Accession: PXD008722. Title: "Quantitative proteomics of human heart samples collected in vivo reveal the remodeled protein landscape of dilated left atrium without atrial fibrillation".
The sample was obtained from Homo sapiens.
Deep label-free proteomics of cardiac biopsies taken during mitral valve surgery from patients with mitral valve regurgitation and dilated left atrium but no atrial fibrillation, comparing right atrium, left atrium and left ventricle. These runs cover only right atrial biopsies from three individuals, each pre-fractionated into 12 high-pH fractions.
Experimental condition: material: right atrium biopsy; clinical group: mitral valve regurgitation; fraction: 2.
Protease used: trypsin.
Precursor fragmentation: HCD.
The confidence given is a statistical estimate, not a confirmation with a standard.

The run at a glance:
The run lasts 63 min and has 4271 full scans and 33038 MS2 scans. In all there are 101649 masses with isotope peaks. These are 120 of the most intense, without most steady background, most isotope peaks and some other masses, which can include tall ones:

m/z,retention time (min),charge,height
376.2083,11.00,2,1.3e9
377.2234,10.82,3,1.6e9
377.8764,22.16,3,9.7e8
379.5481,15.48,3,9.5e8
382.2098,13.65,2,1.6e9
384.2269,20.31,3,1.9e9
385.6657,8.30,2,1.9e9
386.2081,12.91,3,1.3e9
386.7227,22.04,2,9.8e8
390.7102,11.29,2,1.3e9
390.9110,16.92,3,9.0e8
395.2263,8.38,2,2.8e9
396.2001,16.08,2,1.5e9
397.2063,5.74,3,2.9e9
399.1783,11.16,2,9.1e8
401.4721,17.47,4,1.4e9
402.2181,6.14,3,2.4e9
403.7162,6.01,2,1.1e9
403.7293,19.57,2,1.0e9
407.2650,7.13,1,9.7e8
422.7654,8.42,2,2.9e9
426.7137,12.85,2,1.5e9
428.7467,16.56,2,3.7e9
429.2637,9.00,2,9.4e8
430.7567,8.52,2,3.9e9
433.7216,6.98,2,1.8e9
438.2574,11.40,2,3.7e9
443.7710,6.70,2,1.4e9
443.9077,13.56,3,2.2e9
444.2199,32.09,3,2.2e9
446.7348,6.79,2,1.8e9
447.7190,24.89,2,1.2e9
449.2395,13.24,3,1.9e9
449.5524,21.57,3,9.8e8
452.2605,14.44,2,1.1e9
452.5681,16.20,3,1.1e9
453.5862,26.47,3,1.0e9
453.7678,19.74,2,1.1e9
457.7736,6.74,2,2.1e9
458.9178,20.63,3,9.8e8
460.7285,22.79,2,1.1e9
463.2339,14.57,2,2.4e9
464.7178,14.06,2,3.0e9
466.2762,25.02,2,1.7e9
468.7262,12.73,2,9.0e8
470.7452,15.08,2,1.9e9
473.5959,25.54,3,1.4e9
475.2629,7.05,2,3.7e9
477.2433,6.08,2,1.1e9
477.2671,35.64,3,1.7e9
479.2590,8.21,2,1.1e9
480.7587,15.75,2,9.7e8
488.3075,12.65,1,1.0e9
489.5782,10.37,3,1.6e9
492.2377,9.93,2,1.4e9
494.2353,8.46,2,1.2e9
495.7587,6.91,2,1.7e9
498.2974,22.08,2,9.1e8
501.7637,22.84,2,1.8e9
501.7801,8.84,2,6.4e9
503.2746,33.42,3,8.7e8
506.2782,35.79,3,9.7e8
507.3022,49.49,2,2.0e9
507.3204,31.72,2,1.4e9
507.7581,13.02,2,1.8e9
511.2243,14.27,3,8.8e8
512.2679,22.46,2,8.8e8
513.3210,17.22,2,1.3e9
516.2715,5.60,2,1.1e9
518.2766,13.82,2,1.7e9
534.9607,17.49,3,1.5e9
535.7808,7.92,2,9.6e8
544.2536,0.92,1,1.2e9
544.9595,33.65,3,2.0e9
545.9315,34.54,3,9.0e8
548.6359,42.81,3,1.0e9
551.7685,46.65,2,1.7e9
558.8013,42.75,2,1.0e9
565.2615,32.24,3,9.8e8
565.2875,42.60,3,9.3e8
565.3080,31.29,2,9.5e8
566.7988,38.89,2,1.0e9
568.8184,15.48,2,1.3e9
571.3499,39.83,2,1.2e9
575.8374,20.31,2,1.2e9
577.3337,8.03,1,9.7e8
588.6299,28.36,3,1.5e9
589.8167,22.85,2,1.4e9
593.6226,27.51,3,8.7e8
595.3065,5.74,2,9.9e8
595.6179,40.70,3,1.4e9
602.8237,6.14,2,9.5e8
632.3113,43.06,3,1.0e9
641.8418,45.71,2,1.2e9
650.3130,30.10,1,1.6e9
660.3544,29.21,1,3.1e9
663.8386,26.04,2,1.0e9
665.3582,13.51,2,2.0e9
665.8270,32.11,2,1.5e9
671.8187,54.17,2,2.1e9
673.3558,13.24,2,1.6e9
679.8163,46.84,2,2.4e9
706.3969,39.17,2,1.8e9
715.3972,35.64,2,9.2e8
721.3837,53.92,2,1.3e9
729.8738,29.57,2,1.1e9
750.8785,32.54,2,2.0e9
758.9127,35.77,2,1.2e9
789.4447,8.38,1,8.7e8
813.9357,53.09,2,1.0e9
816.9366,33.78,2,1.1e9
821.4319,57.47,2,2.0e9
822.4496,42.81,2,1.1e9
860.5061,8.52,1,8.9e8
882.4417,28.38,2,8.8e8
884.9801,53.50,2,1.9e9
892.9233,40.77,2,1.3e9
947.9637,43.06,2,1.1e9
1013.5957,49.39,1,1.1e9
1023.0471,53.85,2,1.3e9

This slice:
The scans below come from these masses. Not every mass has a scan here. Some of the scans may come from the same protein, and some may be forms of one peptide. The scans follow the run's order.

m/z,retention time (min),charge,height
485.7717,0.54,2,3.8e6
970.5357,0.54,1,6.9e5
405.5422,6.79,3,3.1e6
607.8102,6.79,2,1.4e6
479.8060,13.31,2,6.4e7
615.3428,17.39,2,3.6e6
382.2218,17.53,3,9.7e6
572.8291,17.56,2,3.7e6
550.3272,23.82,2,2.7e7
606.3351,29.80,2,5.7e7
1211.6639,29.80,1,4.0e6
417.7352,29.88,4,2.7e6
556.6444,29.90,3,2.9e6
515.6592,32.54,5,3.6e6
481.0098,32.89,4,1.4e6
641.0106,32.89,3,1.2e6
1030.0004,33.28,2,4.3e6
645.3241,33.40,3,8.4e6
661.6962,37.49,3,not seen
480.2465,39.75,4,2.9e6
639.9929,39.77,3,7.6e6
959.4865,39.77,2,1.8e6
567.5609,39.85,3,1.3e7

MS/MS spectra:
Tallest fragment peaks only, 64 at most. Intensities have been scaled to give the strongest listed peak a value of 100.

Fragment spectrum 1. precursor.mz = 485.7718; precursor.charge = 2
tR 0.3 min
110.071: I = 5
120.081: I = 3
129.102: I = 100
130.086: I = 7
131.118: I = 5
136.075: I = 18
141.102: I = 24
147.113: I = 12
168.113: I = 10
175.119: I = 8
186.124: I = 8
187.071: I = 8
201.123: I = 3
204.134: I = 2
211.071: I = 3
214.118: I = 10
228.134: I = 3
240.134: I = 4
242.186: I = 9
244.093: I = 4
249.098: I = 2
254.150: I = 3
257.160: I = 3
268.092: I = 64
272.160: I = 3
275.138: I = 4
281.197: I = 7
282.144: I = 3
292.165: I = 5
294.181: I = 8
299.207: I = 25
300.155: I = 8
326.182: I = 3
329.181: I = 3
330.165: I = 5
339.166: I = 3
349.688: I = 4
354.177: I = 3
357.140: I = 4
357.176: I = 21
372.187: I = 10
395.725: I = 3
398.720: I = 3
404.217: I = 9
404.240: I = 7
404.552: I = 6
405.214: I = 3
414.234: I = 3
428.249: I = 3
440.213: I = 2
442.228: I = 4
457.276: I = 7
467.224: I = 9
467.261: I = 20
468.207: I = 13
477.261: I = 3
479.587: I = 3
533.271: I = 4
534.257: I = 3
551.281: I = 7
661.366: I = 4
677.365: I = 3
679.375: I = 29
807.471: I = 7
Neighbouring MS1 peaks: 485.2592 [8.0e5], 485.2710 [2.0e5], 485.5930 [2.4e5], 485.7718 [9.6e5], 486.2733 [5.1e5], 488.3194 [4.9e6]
Peak identities: {"147.11": "y1 +K", "294.18": "y2 +F", "551.28": "y4 +QE", "679.38": "y5 +K", "807.47": "y6 +K", "404.24": "y6^2+", "292.17": "b2 +YK", "677.37": "b5 +KQE", "129.10": "y1-18", "130.09": "y1-17", "405.21": "y3-18", "533.27": "y4-18", "534.26": "y4-17", "661.37": "y5-18", "395.73": "y6-17^2+", "275.14": "b2-17", "477.26": "precursor-17^2+", "120.08": "immonium F", "136.08": "immonium Y"}
Potential peptides:
1. YKKQEFK: 99%

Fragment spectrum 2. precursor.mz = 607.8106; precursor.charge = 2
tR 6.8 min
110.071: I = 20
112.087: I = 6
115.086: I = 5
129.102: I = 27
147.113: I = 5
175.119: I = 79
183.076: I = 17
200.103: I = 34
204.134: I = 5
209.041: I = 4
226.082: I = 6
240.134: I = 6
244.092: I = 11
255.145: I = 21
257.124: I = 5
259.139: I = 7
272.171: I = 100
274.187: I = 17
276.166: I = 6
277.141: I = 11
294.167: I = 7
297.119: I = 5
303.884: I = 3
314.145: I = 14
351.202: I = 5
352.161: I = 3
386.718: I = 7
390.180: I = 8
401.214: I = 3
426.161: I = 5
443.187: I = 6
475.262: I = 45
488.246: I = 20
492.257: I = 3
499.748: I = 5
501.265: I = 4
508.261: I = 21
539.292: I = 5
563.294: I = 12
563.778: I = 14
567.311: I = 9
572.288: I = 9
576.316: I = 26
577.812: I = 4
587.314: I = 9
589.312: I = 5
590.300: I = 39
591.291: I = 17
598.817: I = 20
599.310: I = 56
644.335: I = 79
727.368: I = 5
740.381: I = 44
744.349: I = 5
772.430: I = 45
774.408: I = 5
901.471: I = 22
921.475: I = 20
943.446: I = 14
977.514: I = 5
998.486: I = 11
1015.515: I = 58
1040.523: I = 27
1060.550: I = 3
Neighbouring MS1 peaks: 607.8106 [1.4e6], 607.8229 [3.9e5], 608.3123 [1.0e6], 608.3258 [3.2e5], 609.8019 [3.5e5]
Peak identities: {"175.12": "y1 +R", "272.17": "y2 +P", "401.21": "y3 +E", "488.25": "y4 +S", "587.31": "y5 +V", "644.34": "y6 +G", "772.43": "y7 +K", "386.72": "y7^2+", "901.47": "y8 +E", "1015.52": "y9 +N", "508.26": "y9^2+", "572.29": "y10^2+ +Q", "200.10": "b2 +AQ", "314.15": "b3 +N", "443.19": "b4 +E", "727.37": "b7 +KGV", "943.45": "b9 +SE", "255.15": "y2-17", "998.49": "y9-17", "499.75": "y9-17^2+", "563.78": "y10-17^2+", "183.08": "b2-17", "297.12": "b3-17", "426.16": "b4-17", "277.14": "b5-18^2+", "226.08": "internal NE-18", "244.09": "internal NE", "112.09": "immonium R-17"}
Potential peptides:
1. AQNEKGVSEPR: 99%

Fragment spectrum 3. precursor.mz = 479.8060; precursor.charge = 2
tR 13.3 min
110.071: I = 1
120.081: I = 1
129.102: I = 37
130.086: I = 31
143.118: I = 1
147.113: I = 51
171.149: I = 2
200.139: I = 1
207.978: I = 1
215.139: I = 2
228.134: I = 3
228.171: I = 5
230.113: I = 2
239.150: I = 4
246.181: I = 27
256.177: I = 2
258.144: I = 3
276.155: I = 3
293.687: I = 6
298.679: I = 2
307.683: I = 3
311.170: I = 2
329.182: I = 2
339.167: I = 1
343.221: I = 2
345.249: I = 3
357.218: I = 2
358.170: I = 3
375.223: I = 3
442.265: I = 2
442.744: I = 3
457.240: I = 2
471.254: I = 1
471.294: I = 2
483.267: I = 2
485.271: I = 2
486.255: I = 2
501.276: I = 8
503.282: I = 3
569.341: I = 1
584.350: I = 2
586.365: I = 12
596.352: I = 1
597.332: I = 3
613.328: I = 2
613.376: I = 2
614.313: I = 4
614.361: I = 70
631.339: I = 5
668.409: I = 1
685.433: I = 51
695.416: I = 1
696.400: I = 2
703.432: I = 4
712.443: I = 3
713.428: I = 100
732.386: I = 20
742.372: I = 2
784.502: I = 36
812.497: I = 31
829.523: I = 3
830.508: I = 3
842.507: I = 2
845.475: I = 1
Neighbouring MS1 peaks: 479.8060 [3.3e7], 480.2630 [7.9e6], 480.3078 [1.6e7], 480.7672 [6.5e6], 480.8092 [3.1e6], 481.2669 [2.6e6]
Peak identities: {"147.11": "y1 +K", "246.18": "y2 +V", "345.25": "y3 +V", "703.43": "y7", "256.18": "b2 +VR", "501.28": "b5 +GTS", "614.36": "b6 +L", "307.68": "b6^2+", "713.43": "b7 +V", "357.22": "b7^2+", "812.50": "b8 +V", "129.10": "y1-18", "130.09": "y1-17", "228.17": "y2-18", "842.51": "y8-17", "239.15": "b2-17", "483.27": "b5-18", "596.35": "b6-18", "597.33": "b6-17", "298.68": "b6-18^2+", "695.42": "b7-18", "696.40": "b7-17", "586.37": "a6", "685.43": "a7", "784.50": "a8", "471.29": "precursor-17^2+"}
Potential peptides:
1. VRGTSLVVK: 99%

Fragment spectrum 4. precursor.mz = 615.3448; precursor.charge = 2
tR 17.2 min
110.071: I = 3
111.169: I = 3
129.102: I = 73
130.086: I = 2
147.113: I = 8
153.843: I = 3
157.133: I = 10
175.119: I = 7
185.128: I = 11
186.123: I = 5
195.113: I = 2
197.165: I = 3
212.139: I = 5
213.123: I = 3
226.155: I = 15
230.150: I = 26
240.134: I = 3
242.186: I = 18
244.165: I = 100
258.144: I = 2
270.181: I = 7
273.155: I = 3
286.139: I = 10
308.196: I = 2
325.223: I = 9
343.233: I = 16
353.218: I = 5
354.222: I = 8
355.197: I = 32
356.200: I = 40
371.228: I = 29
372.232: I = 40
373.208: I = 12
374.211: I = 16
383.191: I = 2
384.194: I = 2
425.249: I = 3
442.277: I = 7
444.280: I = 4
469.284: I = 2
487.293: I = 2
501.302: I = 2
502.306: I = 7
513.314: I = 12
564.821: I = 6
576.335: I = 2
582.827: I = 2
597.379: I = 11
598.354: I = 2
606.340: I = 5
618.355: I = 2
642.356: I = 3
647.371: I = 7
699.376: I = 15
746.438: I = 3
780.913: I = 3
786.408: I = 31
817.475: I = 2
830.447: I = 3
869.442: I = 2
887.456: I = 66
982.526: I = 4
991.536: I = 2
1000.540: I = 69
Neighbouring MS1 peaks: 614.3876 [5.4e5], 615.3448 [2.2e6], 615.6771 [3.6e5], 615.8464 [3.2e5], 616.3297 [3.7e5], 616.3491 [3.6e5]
Peak identities: {"175.12": "y1 +R", "442.28": "y4 +PGI", "513.31": "y5 +A", "642.36": "y6 +E", "699.38": "y7 +G", "786.41": "y8 +S", "887.46": "y9 +T", "1000.54": "y10 +L", "564.82": "y11^2+ +K", "230.15": "b2 +TK", "343.23": "b3 +L", "444.28": "b4 +T", "425.25": "y4-17", "869.44": "y9-18", "982.53": "y10-18", "212.14": "b2-18", "213.12": "b2-17", "325.22": "b3-18", "606.34": "precursor-18^2+"}
Potential peptides:
1. TKLTSGEAPGIR: 99%

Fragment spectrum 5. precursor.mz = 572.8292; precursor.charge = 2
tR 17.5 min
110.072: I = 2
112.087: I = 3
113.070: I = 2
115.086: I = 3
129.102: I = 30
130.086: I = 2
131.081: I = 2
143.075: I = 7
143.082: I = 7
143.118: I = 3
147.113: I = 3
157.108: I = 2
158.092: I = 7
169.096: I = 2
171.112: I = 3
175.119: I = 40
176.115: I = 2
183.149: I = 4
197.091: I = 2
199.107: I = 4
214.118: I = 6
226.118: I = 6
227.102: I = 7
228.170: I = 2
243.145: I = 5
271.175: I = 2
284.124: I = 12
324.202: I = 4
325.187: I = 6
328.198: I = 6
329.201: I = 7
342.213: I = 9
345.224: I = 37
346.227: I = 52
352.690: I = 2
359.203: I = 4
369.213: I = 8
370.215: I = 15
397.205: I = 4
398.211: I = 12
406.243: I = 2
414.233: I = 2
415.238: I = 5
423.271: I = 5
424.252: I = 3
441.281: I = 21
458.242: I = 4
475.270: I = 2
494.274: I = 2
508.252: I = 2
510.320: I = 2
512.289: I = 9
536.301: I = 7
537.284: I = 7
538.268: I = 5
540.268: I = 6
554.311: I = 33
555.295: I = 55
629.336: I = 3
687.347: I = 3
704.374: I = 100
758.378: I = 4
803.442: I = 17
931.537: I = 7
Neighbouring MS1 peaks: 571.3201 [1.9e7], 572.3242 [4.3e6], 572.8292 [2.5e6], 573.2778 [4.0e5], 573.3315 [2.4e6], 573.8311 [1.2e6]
Peak identities: {"175.12": "y1 +R", "508.25": "y4 +TMT", "704.37": "y6 +PV", "352.69": "y6^2+", "803.44": "y7 +V", "931.54": "y8 +K", "214.12": "b2 +VN", "342.21": "b3 +K", "441.28": "b4 +V", "157.11": "y1-18", "158.09": "y1-17", "687.35": "y6-17", "197.09": "b2-17", "324.20": "b3-18", "325.19": "b3-17", "423.27": "b4-18", "424.25": "b4-17", "112.09": "immonium R-17"}
Potential peptides:
1. VNKVPVTMTR: 99%

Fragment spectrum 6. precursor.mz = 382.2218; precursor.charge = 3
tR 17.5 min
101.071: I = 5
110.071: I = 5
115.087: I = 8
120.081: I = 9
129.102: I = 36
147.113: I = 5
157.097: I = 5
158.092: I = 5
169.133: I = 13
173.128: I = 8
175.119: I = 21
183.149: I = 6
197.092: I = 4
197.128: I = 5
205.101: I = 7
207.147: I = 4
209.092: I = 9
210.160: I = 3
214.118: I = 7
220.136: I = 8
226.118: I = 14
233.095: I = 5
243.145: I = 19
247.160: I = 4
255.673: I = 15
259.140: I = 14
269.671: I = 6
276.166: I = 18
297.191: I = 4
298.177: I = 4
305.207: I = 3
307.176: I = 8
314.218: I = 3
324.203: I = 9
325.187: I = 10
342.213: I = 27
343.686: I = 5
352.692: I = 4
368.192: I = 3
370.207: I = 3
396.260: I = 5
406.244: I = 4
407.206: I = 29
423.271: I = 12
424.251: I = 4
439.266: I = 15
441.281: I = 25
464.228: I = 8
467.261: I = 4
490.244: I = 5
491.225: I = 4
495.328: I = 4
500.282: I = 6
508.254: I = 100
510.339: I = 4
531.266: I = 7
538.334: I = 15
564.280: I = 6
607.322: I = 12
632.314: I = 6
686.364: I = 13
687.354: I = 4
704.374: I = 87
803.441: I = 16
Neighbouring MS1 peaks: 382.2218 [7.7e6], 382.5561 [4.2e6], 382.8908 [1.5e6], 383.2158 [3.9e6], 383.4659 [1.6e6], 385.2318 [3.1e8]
Same neutral mass as scan 5, at another charge and at about the same time. The peaks in common include that scan's b2, b3, b4, y1, y4, y6, y6^2+ and y7.
Peak identities: {"175.12": "y1 +R", "276.17": "y2 +T", "407.21": "y3 +M", "508.25": "y4 +T", "607.32": "y5 +V", "704.37": "y6 +P", "352.69": "y6^2+", "803.44": "y7 +V", "214.12": "b2 +VN", "342.21": "b3 +K", "441.28": "b4 +V", "538.33": "b5 +P", "269.67": "b5^2+", "158.09": "y1-17", "259.14": "y2-17", "490.24": "y4-18", "491.23": "y4-17", "686.36": "y6-18", "687.35": "y6-17", "343.69": "y6-18^2+", "197.09": "b2-17", "324.20": "b3-18", "325.19": "b3-17", "423.27": "b4-18", "424.25": "b4-17", "314.22": "a3", "510.34": "a5", "169.13": "internal VP-28", "197.13": "internal VP", "205.10": "internal TM-28", "233.10": "internal TM", "243.15": "internal NK", "298.18": "internal PVT", "439.27": "internal NKVP"}
Potential peptides:
1. VNKVPVTMTR: 99%

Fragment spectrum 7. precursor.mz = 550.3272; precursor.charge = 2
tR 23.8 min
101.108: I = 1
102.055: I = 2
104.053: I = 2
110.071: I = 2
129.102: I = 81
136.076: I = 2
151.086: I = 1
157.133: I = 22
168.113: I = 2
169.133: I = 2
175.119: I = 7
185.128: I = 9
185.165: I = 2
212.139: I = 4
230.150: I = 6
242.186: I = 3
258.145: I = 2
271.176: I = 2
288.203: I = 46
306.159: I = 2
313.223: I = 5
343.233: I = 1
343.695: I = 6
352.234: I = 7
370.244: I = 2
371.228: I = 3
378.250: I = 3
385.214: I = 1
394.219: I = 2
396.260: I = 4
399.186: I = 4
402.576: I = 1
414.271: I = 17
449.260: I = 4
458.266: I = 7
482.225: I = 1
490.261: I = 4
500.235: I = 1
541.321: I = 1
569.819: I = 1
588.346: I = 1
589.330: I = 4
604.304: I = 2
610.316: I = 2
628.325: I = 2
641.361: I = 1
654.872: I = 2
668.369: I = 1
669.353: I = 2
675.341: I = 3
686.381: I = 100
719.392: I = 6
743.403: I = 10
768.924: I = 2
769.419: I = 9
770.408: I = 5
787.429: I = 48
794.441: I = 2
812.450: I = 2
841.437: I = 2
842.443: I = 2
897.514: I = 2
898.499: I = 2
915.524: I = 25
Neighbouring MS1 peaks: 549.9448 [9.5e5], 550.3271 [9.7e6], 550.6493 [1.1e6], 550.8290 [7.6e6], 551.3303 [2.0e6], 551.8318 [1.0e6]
Peak identities: {"175.12": "y1 +R", "288.20": "y2 +L", "490.26": "y4 +SD", "589.33": "y5 +V", "686.38": "y6 +P", "343.70": "y6^2+", "787.43": "y7 +T", "394.22": "y7^2+", "915.52": "y8 +K", "458.27": "y8^2+", "185.13": "b2 +AI", "313.22": "b3 +K", "414.27": "b4 +T", "812.45": "b8", "271.18": "y2-17", "385.21": "y3-18", "668.37": "y6-18", "669.35": "y6-17", "769.42": "y7-18", "770.41": "y7-17", "897.51": "y8-18", "898.50": "y8-17", "449.26": "y8-18^2+", "396.26": "b4-18", "794.44": "b8-18", "157.13": "a2", "541.32": "precursor-18^2+", "212.14": "internal KT-18", "230.15": "internal KT", "242.19": "internal IK", "343.23": "internal IKT", "399.19": "internal PVSD", "101.11": "immonium K"}
Potential peptides:
1. AIKTPVSDLR: 99%

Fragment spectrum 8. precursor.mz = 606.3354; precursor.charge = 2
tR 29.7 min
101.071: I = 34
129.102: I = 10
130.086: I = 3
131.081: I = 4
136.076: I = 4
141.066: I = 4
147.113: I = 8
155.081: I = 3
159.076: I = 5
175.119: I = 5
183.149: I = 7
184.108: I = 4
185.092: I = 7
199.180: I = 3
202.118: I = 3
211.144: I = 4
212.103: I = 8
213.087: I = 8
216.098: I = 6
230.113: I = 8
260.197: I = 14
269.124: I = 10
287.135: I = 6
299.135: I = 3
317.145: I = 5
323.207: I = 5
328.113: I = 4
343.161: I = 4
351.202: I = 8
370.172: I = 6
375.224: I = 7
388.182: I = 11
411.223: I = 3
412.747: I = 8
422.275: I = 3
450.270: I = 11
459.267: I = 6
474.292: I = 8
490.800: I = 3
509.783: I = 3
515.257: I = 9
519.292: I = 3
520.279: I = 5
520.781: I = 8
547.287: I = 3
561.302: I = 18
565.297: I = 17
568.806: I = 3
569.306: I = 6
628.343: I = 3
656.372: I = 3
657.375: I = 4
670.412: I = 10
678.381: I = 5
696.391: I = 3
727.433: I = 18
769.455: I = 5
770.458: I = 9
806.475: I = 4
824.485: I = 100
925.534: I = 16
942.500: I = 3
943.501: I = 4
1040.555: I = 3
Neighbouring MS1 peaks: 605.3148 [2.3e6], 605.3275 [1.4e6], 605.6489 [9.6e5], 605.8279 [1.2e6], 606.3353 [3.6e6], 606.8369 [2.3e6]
Peak identities: {"147.11": "y1 +K", "260.20": "y2 +L", "375.22": "y3 +D", "474.29": "y4 +V", "670.41": "y6 +PV", "727.43": "y7 +G", "824.49": "y8 +P", "412.75": "y8^2+", "925.53": "y9 +T", "159.08": "b2 +AS", "287.14": "b3 +Q", "388.18": "b4 +T", "129.10": "y1-18", "130.09": "y1-17", "806.48": "y8-18", "141.07": "b2-18", "269.12": "b3-18", "370.17": "b4-18", "131.08": "a2", "155.08": "internal PG", "202.12": "internal QT-28", "212.10": "internal QT-18", "216.10": "internal SQ", "230.11": "internal QT", "299.14": "internal SQT-18", "317.15": "internal SQT", "351.20": "internal PGPV", "411.22": "internal PVVD", "450.27": "internal PGPVV", "565.30": "internal PGPVVD", "101.07": "immonium Q"}
Potential peptides:
1. ASQTPGPVVDLK: 99%

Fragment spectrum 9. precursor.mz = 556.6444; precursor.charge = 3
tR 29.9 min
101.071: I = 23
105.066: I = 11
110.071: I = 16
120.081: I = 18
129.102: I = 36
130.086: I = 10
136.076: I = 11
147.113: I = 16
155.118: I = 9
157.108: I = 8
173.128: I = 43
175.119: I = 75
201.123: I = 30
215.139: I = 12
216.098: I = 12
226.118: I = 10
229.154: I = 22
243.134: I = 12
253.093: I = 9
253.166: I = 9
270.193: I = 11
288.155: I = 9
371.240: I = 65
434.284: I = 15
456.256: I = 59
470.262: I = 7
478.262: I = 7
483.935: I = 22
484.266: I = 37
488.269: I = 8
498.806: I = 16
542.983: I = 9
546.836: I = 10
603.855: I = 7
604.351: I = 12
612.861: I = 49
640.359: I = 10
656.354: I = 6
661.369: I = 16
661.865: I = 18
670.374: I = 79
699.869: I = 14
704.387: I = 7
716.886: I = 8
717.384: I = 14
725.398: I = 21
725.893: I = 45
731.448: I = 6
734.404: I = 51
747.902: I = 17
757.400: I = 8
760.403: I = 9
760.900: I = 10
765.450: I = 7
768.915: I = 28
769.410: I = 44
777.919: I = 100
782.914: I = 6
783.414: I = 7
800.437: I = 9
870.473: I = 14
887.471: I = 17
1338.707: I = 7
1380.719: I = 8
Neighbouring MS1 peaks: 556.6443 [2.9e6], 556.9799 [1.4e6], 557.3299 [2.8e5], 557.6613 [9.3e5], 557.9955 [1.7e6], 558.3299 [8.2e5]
Peak identities: {"175.12": "y1 +R", "434.28": "y7^2+", "498.81": "y8^2+ +E", "612.86": "y10^2+ +DL", "670.37": "y11^2+ +D", "734.40": "y12^2+ +Q", "777.92": "y13^2+ +S", "201.12": "b2 +LS", "157.11": "y1-18", "546.84": "y9-17^2+", "603.86": "y10-18^2+", "604.35": "y10-17^2+", "661.37": "y11-18^2+", "661.87": "y11-17^2+", "725.40": "y12-18^2+", "725.89": "y12-17^2+", "768.92": "y13-18^2+", "769.41": "y13-17^2+", "173.13": "a2", "215.14": "internal LE-28", "216.10": "internal SQ", "243.13": "internal LE", "101.07": "immonium Q"}
Potential peptides:
1. LSQDDLEIVRPARR: 99%

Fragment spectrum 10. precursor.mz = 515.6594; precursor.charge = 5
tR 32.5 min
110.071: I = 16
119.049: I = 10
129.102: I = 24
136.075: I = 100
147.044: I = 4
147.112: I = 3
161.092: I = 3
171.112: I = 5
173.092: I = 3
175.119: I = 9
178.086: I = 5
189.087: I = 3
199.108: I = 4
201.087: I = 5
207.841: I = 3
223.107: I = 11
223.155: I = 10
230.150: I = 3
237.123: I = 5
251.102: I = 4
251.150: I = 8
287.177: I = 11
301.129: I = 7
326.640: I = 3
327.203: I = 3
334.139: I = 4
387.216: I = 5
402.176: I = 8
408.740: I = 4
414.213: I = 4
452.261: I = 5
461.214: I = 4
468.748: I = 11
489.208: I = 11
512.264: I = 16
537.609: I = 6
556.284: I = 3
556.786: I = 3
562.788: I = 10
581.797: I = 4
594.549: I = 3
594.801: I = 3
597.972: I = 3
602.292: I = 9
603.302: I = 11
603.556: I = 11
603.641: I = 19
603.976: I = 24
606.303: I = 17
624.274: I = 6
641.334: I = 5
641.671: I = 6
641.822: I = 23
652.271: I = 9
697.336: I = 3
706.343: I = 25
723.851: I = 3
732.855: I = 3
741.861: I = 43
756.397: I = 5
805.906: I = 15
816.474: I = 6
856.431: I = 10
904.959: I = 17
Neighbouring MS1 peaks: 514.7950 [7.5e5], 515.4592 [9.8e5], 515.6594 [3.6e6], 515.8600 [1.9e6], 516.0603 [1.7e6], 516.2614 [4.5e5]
Peak identities: {"175.12": "y1 +R", "287.18": "y4^2+ +LRE", "387.22": "y6^2+ +AE", "468.75": "y7^2+ +Y", "512.26": "y8^2+ +S", "562.79": "y9^2+ +T", "606.30": "y10^2+ +S", "641.82": "y11^2+ +A", "706.34": "y12^2+ +E", "741.86": "y13^2+ +A", "805.91": "y14^2+ +K", "537.61": "y14^3+", "856.43": "y15^2+ +T", "904.96": "y16^2+ +P", "603.64": "y16^3+", "641.33": "y17^3+ +I", "251.10": "b2 +YS", "652.27": "b5 +TYH", "326.64": "b5^2+", "581.80": "b10^2+", "756.40": "y6-17", "697.34": "y12-18^2+", "732.86": "y13-18^2+", "334.14": "b3-18", "223.11": "a2", "624.27": "a5", "161.09": "internal ST-28", "171.11": "internal PT-28", "173.09": "internal AE-28", "189.09": "internal ST", "199.11": "internal PT", "201.09": "internal AE", "223.16": "internal HI-28", "230.15": "internal TK", "251.15": "internal HI", "301.13": "internal YH", "327.20": "internal PTK", "402.18": "internal TYH", "414.21": "internal YHI", "489.21": "internal STYH", "110.07": "immonium H", "136.08": "immonium Y", "603.98": "y16^3+ M+1", "641.67": "y17^3+ M+1"}
Potential peptides:
1. YSTYHIPTKAEASTSYAELRER via the M+1 peak: 99%

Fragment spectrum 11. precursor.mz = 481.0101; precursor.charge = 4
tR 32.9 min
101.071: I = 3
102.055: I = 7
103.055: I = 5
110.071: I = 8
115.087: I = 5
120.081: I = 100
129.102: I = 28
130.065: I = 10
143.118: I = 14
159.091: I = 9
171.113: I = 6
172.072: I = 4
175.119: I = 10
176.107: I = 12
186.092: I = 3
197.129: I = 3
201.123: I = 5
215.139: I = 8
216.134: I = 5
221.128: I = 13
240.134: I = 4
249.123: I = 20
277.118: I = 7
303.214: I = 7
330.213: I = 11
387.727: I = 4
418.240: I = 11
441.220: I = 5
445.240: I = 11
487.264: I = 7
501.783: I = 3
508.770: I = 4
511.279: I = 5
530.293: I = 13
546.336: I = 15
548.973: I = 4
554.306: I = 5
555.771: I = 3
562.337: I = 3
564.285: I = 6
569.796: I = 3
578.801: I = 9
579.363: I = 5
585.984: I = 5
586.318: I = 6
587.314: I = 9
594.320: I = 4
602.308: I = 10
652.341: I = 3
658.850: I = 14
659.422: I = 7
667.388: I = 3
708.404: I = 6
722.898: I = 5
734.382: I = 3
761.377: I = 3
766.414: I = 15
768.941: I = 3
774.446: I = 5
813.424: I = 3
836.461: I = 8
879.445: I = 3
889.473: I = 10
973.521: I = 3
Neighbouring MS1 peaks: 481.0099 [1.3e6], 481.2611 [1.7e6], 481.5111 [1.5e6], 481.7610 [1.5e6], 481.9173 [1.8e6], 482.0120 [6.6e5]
Peak identities: {"175.12": "y1 +R", "579.36": "y4 +YKI", "708.40": "y5 +E", "836.46": "y6 +Q", "973.52": "y7 +H", "487.26": "y7^2+", "602.31": "y9^2+ +TE", "658.85": "y10^2+ +L", "722.90": "y11^2+ +K", "766.41": "y12^2+ +S", "511.28": "y12^3+", "548.97": "y13^3+ +I", "277.12": "b2 +FE", "562.34": "y4-17", "587.31": "b5-18", "249.12": "a2", "197.13": "internal LT-18", "201.12": "internal IS", "215.14": "internal LT", "216.13": "internal SK", "101.07": "immonium Q", "102.06": "immonium E", "110.07": "immonium H", "120.08": "immonium F"}
Potential peptides:
1. FEISKLTEHQEYKIR: 99%

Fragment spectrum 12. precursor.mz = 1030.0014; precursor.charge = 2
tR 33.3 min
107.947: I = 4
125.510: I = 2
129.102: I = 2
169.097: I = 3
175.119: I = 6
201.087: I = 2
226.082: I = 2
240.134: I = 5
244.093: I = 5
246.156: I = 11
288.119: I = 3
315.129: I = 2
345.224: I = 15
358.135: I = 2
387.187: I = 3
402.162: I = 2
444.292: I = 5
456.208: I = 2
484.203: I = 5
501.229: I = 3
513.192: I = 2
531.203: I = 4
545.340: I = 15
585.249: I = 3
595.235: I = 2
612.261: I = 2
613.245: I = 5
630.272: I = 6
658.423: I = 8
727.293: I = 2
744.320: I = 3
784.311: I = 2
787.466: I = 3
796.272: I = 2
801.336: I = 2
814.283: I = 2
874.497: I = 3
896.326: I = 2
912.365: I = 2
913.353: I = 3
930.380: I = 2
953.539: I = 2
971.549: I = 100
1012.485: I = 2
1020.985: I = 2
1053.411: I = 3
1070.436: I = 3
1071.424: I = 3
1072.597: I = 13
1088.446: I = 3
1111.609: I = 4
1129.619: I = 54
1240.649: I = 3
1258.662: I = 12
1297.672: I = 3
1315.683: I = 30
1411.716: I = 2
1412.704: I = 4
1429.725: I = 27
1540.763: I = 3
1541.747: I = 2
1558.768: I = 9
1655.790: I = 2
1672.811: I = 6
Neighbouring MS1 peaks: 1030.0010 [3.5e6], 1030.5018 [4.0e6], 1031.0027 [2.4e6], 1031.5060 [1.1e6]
Peak identities: {"175.12": "y1 +R", "246.16": "y2 +A", "345.22": "y3 +V", "444.29": "y4 +V", "545.34": "y5 +T", "658.42": "y6 +I", "787.47": "y7 +E", "874.50": "y8 +S", "971.55": "y9 +P", "1072.60": "y10 +T", "1129.62": "y11 +G", "1258.66": "y12 +E", "1315.68": "y13 +G", "1429.73": "y14 +N", "1558.77": "y15 +E", "1672.81": "y16 +N", "387.19": "b4", "501.23": "b5 +N", "630.27": "b6 +E", "744.32": "b7 +N", "801.34": "b8 +G", "930.38": "b9 +E", "1088.45": "b11 +GT", "953.54": "y9-18", "1111.61": "y11-18", "1240.65": "y12-18", "1297.67": "y13-18", "1411.72": "y14-18", "1412.70": "y14-17", "1540.76": "y15-18", "1541.75": "y15-17", "1655.79": "y16-17", "169.10": "b2-18", "240.13": "b3-18", "484.20": "b5-17", "612.26": "b6-18", "613.25": "b6-17", "727.29": "b7-17", "784.31": "b8-17", "912.37": "b9-18", "913.35": "b9-17", "1070.44": "b11-18", "1071.42": "b11-17", "1020.99": "precursor-18^2+", "201.09": "internal AE", "226.08": "internal EN-18", "244.09": "internal EN", "288.12": "internal SAE", "315.13": "internal AEN", "358.14": "internal NEN", "402.16": "internal SAEN"}
Potential peptides:
1. VSAENENGEGTPSEITVVAR: 99%

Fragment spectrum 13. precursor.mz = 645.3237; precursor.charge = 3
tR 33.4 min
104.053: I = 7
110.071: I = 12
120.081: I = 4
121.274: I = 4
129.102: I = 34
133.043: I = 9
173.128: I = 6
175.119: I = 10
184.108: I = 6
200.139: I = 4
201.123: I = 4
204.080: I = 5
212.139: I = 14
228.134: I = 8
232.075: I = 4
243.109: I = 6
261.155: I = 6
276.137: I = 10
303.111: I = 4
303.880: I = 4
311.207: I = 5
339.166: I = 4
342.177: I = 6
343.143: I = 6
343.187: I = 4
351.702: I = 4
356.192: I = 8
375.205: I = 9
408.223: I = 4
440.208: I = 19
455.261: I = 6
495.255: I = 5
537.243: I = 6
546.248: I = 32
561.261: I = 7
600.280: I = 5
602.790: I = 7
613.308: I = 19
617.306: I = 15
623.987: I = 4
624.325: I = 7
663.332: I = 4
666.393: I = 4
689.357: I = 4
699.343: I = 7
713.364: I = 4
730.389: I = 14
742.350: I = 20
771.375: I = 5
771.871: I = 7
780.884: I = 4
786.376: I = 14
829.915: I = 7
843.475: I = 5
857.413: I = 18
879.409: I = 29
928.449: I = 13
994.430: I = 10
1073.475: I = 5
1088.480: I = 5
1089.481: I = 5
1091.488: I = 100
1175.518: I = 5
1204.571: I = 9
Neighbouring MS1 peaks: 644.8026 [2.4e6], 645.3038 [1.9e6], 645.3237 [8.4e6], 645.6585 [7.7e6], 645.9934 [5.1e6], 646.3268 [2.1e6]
Peak identities: {"175.12": "y1 +R", "613.31": "y4 +YQF", "742.35": "y5 +E", "879.41": "y6 +H", "440.21": "y6^2+", "994.43": "y7 +D", "1091.49": "y8 +P", "546.25": "y8^2+", "1204.57": "y9 +L", "602.79": "y9^2+", "829.92": "y13^2+", "276.14": "b2 +M[+15.9949]K", "375.21": "b3 +V", "617.31": "b5 +QN", "730.39": "b6 +L", "843.48": "b7 +L", "1073.48": "y8-18", "537.24": "y8-18^2+", "771.38": "y12-18^2+", "771.87": "y12-17^2+", "212.14": "b2-64", "311.21": "b3-64", "600.28": "b5-17", "666.39": "b6-64", "713.36": "b6-17", "623.99": "precursor-64^3+", "200.14": "internal VQ-28", "228.13": "internal VQ", "243.11": "internal QN", "342.18": "internal VQN", "356.19": "internal QNL", "455.26": "internal VQNL", "104.05": "immonium M", "110.07": "immonium H", "120.08": "immonium F", "624.33": "precursor-64^3+ M+1"}
Potential peptides:
1. M[+15.9949]KVQNLLPDHEYQFR: 99%

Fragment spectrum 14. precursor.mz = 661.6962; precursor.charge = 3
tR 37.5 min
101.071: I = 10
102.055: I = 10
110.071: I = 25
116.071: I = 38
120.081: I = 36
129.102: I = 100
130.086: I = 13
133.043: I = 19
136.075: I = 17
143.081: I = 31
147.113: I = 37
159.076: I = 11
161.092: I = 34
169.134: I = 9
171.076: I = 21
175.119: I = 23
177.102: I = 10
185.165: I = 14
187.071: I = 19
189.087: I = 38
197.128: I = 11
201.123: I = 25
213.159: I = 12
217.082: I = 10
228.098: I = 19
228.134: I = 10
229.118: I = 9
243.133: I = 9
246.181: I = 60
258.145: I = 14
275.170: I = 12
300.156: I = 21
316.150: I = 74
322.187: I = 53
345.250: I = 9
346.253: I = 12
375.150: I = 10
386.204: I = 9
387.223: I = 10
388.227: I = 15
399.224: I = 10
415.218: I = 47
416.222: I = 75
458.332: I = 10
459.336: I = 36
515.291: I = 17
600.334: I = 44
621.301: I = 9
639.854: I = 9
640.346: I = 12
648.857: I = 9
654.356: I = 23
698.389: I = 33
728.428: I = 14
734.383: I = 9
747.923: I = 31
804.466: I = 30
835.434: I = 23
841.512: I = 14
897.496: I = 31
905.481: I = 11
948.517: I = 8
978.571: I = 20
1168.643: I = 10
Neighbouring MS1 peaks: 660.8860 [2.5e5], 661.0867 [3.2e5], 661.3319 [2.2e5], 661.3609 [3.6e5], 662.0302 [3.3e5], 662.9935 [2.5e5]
Peak identities: {"175.12": "y1 +R", "621.30": "y5", "734.38": "y6 +L", "835.43": "y7 +T", "948.52": "y8 +I", "159.08": "b2 +AS", "654.36": "b6", "905.48": "b9 +PPG", "416.22": "b8-17^2+", "102.06": "immonium E"}
Potential peptides:
1. ASERPLPPGKITLMDVTR via the M+2 peak: 85%
2. another sequence or form: 15%

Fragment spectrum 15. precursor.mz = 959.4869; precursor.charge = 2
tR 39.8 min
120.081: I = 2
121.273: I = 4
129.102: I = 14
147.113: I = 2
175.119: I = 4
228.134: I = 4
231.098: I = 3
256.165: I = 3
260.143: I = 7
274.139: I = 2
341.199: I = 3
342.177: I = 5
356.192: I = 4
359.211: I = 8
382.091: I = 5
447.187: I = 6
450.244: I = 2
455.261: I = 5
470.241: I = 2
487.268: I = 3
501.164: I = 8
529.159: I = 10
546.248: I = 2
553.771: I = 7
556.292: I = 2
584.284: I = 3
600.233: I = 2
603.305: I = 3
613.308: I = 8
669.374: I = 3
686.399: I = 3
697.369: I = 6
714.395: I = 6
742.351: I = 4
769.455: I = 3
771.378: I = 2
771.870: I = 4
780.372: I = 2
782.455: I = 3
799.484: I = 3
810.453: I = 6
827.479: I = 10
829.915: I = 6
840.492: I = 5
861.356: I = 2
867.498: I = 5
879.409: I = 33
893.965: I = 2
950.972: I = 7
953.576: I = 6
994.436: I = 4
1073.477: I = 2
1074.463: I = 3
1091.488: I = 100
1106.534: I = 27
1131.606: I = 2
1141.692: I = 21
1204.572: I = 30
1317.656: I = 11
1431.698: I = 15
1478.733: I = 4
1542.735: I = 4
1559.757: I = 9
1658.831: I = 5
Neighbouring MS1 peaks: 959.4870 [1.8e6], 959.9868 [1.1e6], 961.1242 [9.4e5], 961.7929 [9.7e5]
Relative to scan 13, this peptide measures about 15.99 Da lighter. Shared peaks include scan 13's y4, y5, y6, y7, y8, y8^2+, y9 and y13^2+. Moved by the same mass: scan 13's b2 to 260.14, b3 to 359.21, b6 to 714.40, b7 to 827.48.
Peak identities: {"175.12": "y1 +R", "450.24": "y3 +QF", "613.31": "y4 +Y", "742.35": "y5 +E", "879.41": "y6 +H", "994.44": "y7 +D", "1091.49": "y8 +P", "546.25": "y8^2+", "1204.57": "y9 +L", "1317.66": "y10 +L", "1431.70": "y11 +N", "1559.76": "y12 +Q", "1658.83": "y13 +V", "829.92": "y13^2+", "893.97": "y14^2+ +K", "260.14": "b2 +MK", "359.21": "b3 +V", "487.27": "b4 +Q", "714.40": "b6 +NL", "827.48": "b7 +L", "1073.48": "y8-18", "1074.46": "y8-17", "1542.74": "y12-17", "771.38": "y12-18^2+", "771.87": "y12-17^2+", "341.20": "b3-18", "470.24": "b4-17", "584.28": "b5-17", "697.37": "b6-17", "810.45": "b7-17", "686.40": "a6", "799.48": "a7", "950.97": "precursor-17^2+", "228.13": "internal VQ", "342.18": "internal VQN", "356.19": "internal QNL", "455.26": "internal VQNL", "120.08": "immonium F"}
Potential peptides:
1. MKVQNLLPDHEYQFR: 99%

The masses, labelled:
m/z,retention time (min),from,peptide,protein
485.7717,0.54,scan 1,YKKQEFK,TTN
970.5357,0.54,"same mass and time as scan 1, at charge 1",YKKQEFK,TTN
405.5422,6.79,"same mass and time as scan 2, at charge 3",AQNEKGVSEPR,TTN
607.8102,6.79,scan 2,AQNEKGVSEPR,TTN
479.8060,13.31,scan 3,VRGTSLVVK,TTN
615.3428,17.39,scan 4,TKLTSGEAPGIR,TTN
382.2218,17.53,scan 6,VNKVPVTMTR,TTN
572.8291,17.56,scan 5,VNKVPVTMTR,TTN
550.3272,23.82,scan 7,AIKTPVSDLR,TTN
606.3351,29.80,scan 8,ASQTPGPVVDLK,TTN
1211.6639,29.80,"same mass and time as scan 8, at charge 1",ASQTPGPVVDLK,TTN
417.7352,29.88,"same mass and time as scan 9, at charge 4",LSQDDLEIVRPARR,TTN
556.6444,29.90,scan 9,LSQDDLEIVRPARR,TTN
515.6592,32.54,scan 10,YSTYHIPTKAEASTSYAELRER via the M+1 peak,TTN
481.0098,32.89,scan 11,FEISKLTEHQEYKIR,TTN
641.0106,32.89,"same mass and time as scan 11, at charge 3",FEISKLTEHQEYKIR,TTN
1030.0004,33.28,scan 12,VSAENENGEGTPSEITVVAR,TTN
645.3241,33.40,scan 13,M[+15.9949]KVQNLLPDHEYQFR,TTN
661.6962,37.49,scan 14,ASERPLPPGKITLMDVTR via the M+2 peak,TTN
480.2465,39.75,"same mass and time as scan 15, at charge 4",MKVQNLLPDHEYQFR,TTN
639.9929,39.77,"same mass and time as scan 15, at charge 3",MKVQNLLPDHEYQFR,TTN
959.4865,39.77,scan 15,MKVQNLLPDHEYQFR,TTN
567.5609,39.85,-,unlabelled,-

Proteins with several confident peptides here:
- Scans 1, 2, 3, 4, 5, 6, 7, 8, 9, 10, 11, 12, 13, 14 and 15: 13 peptides of Titin (TTN, Q8WZ42). These scans cover residues 19382-19396, 20807-20818, 20882-20901, 21548-21557, 22972-22989, 24907-24921, 30638-30648, 30908-30917, 31209-31217, 31452-31463, 32817-32823, 32983-32996 and 33087-33108 of its 34350 residues.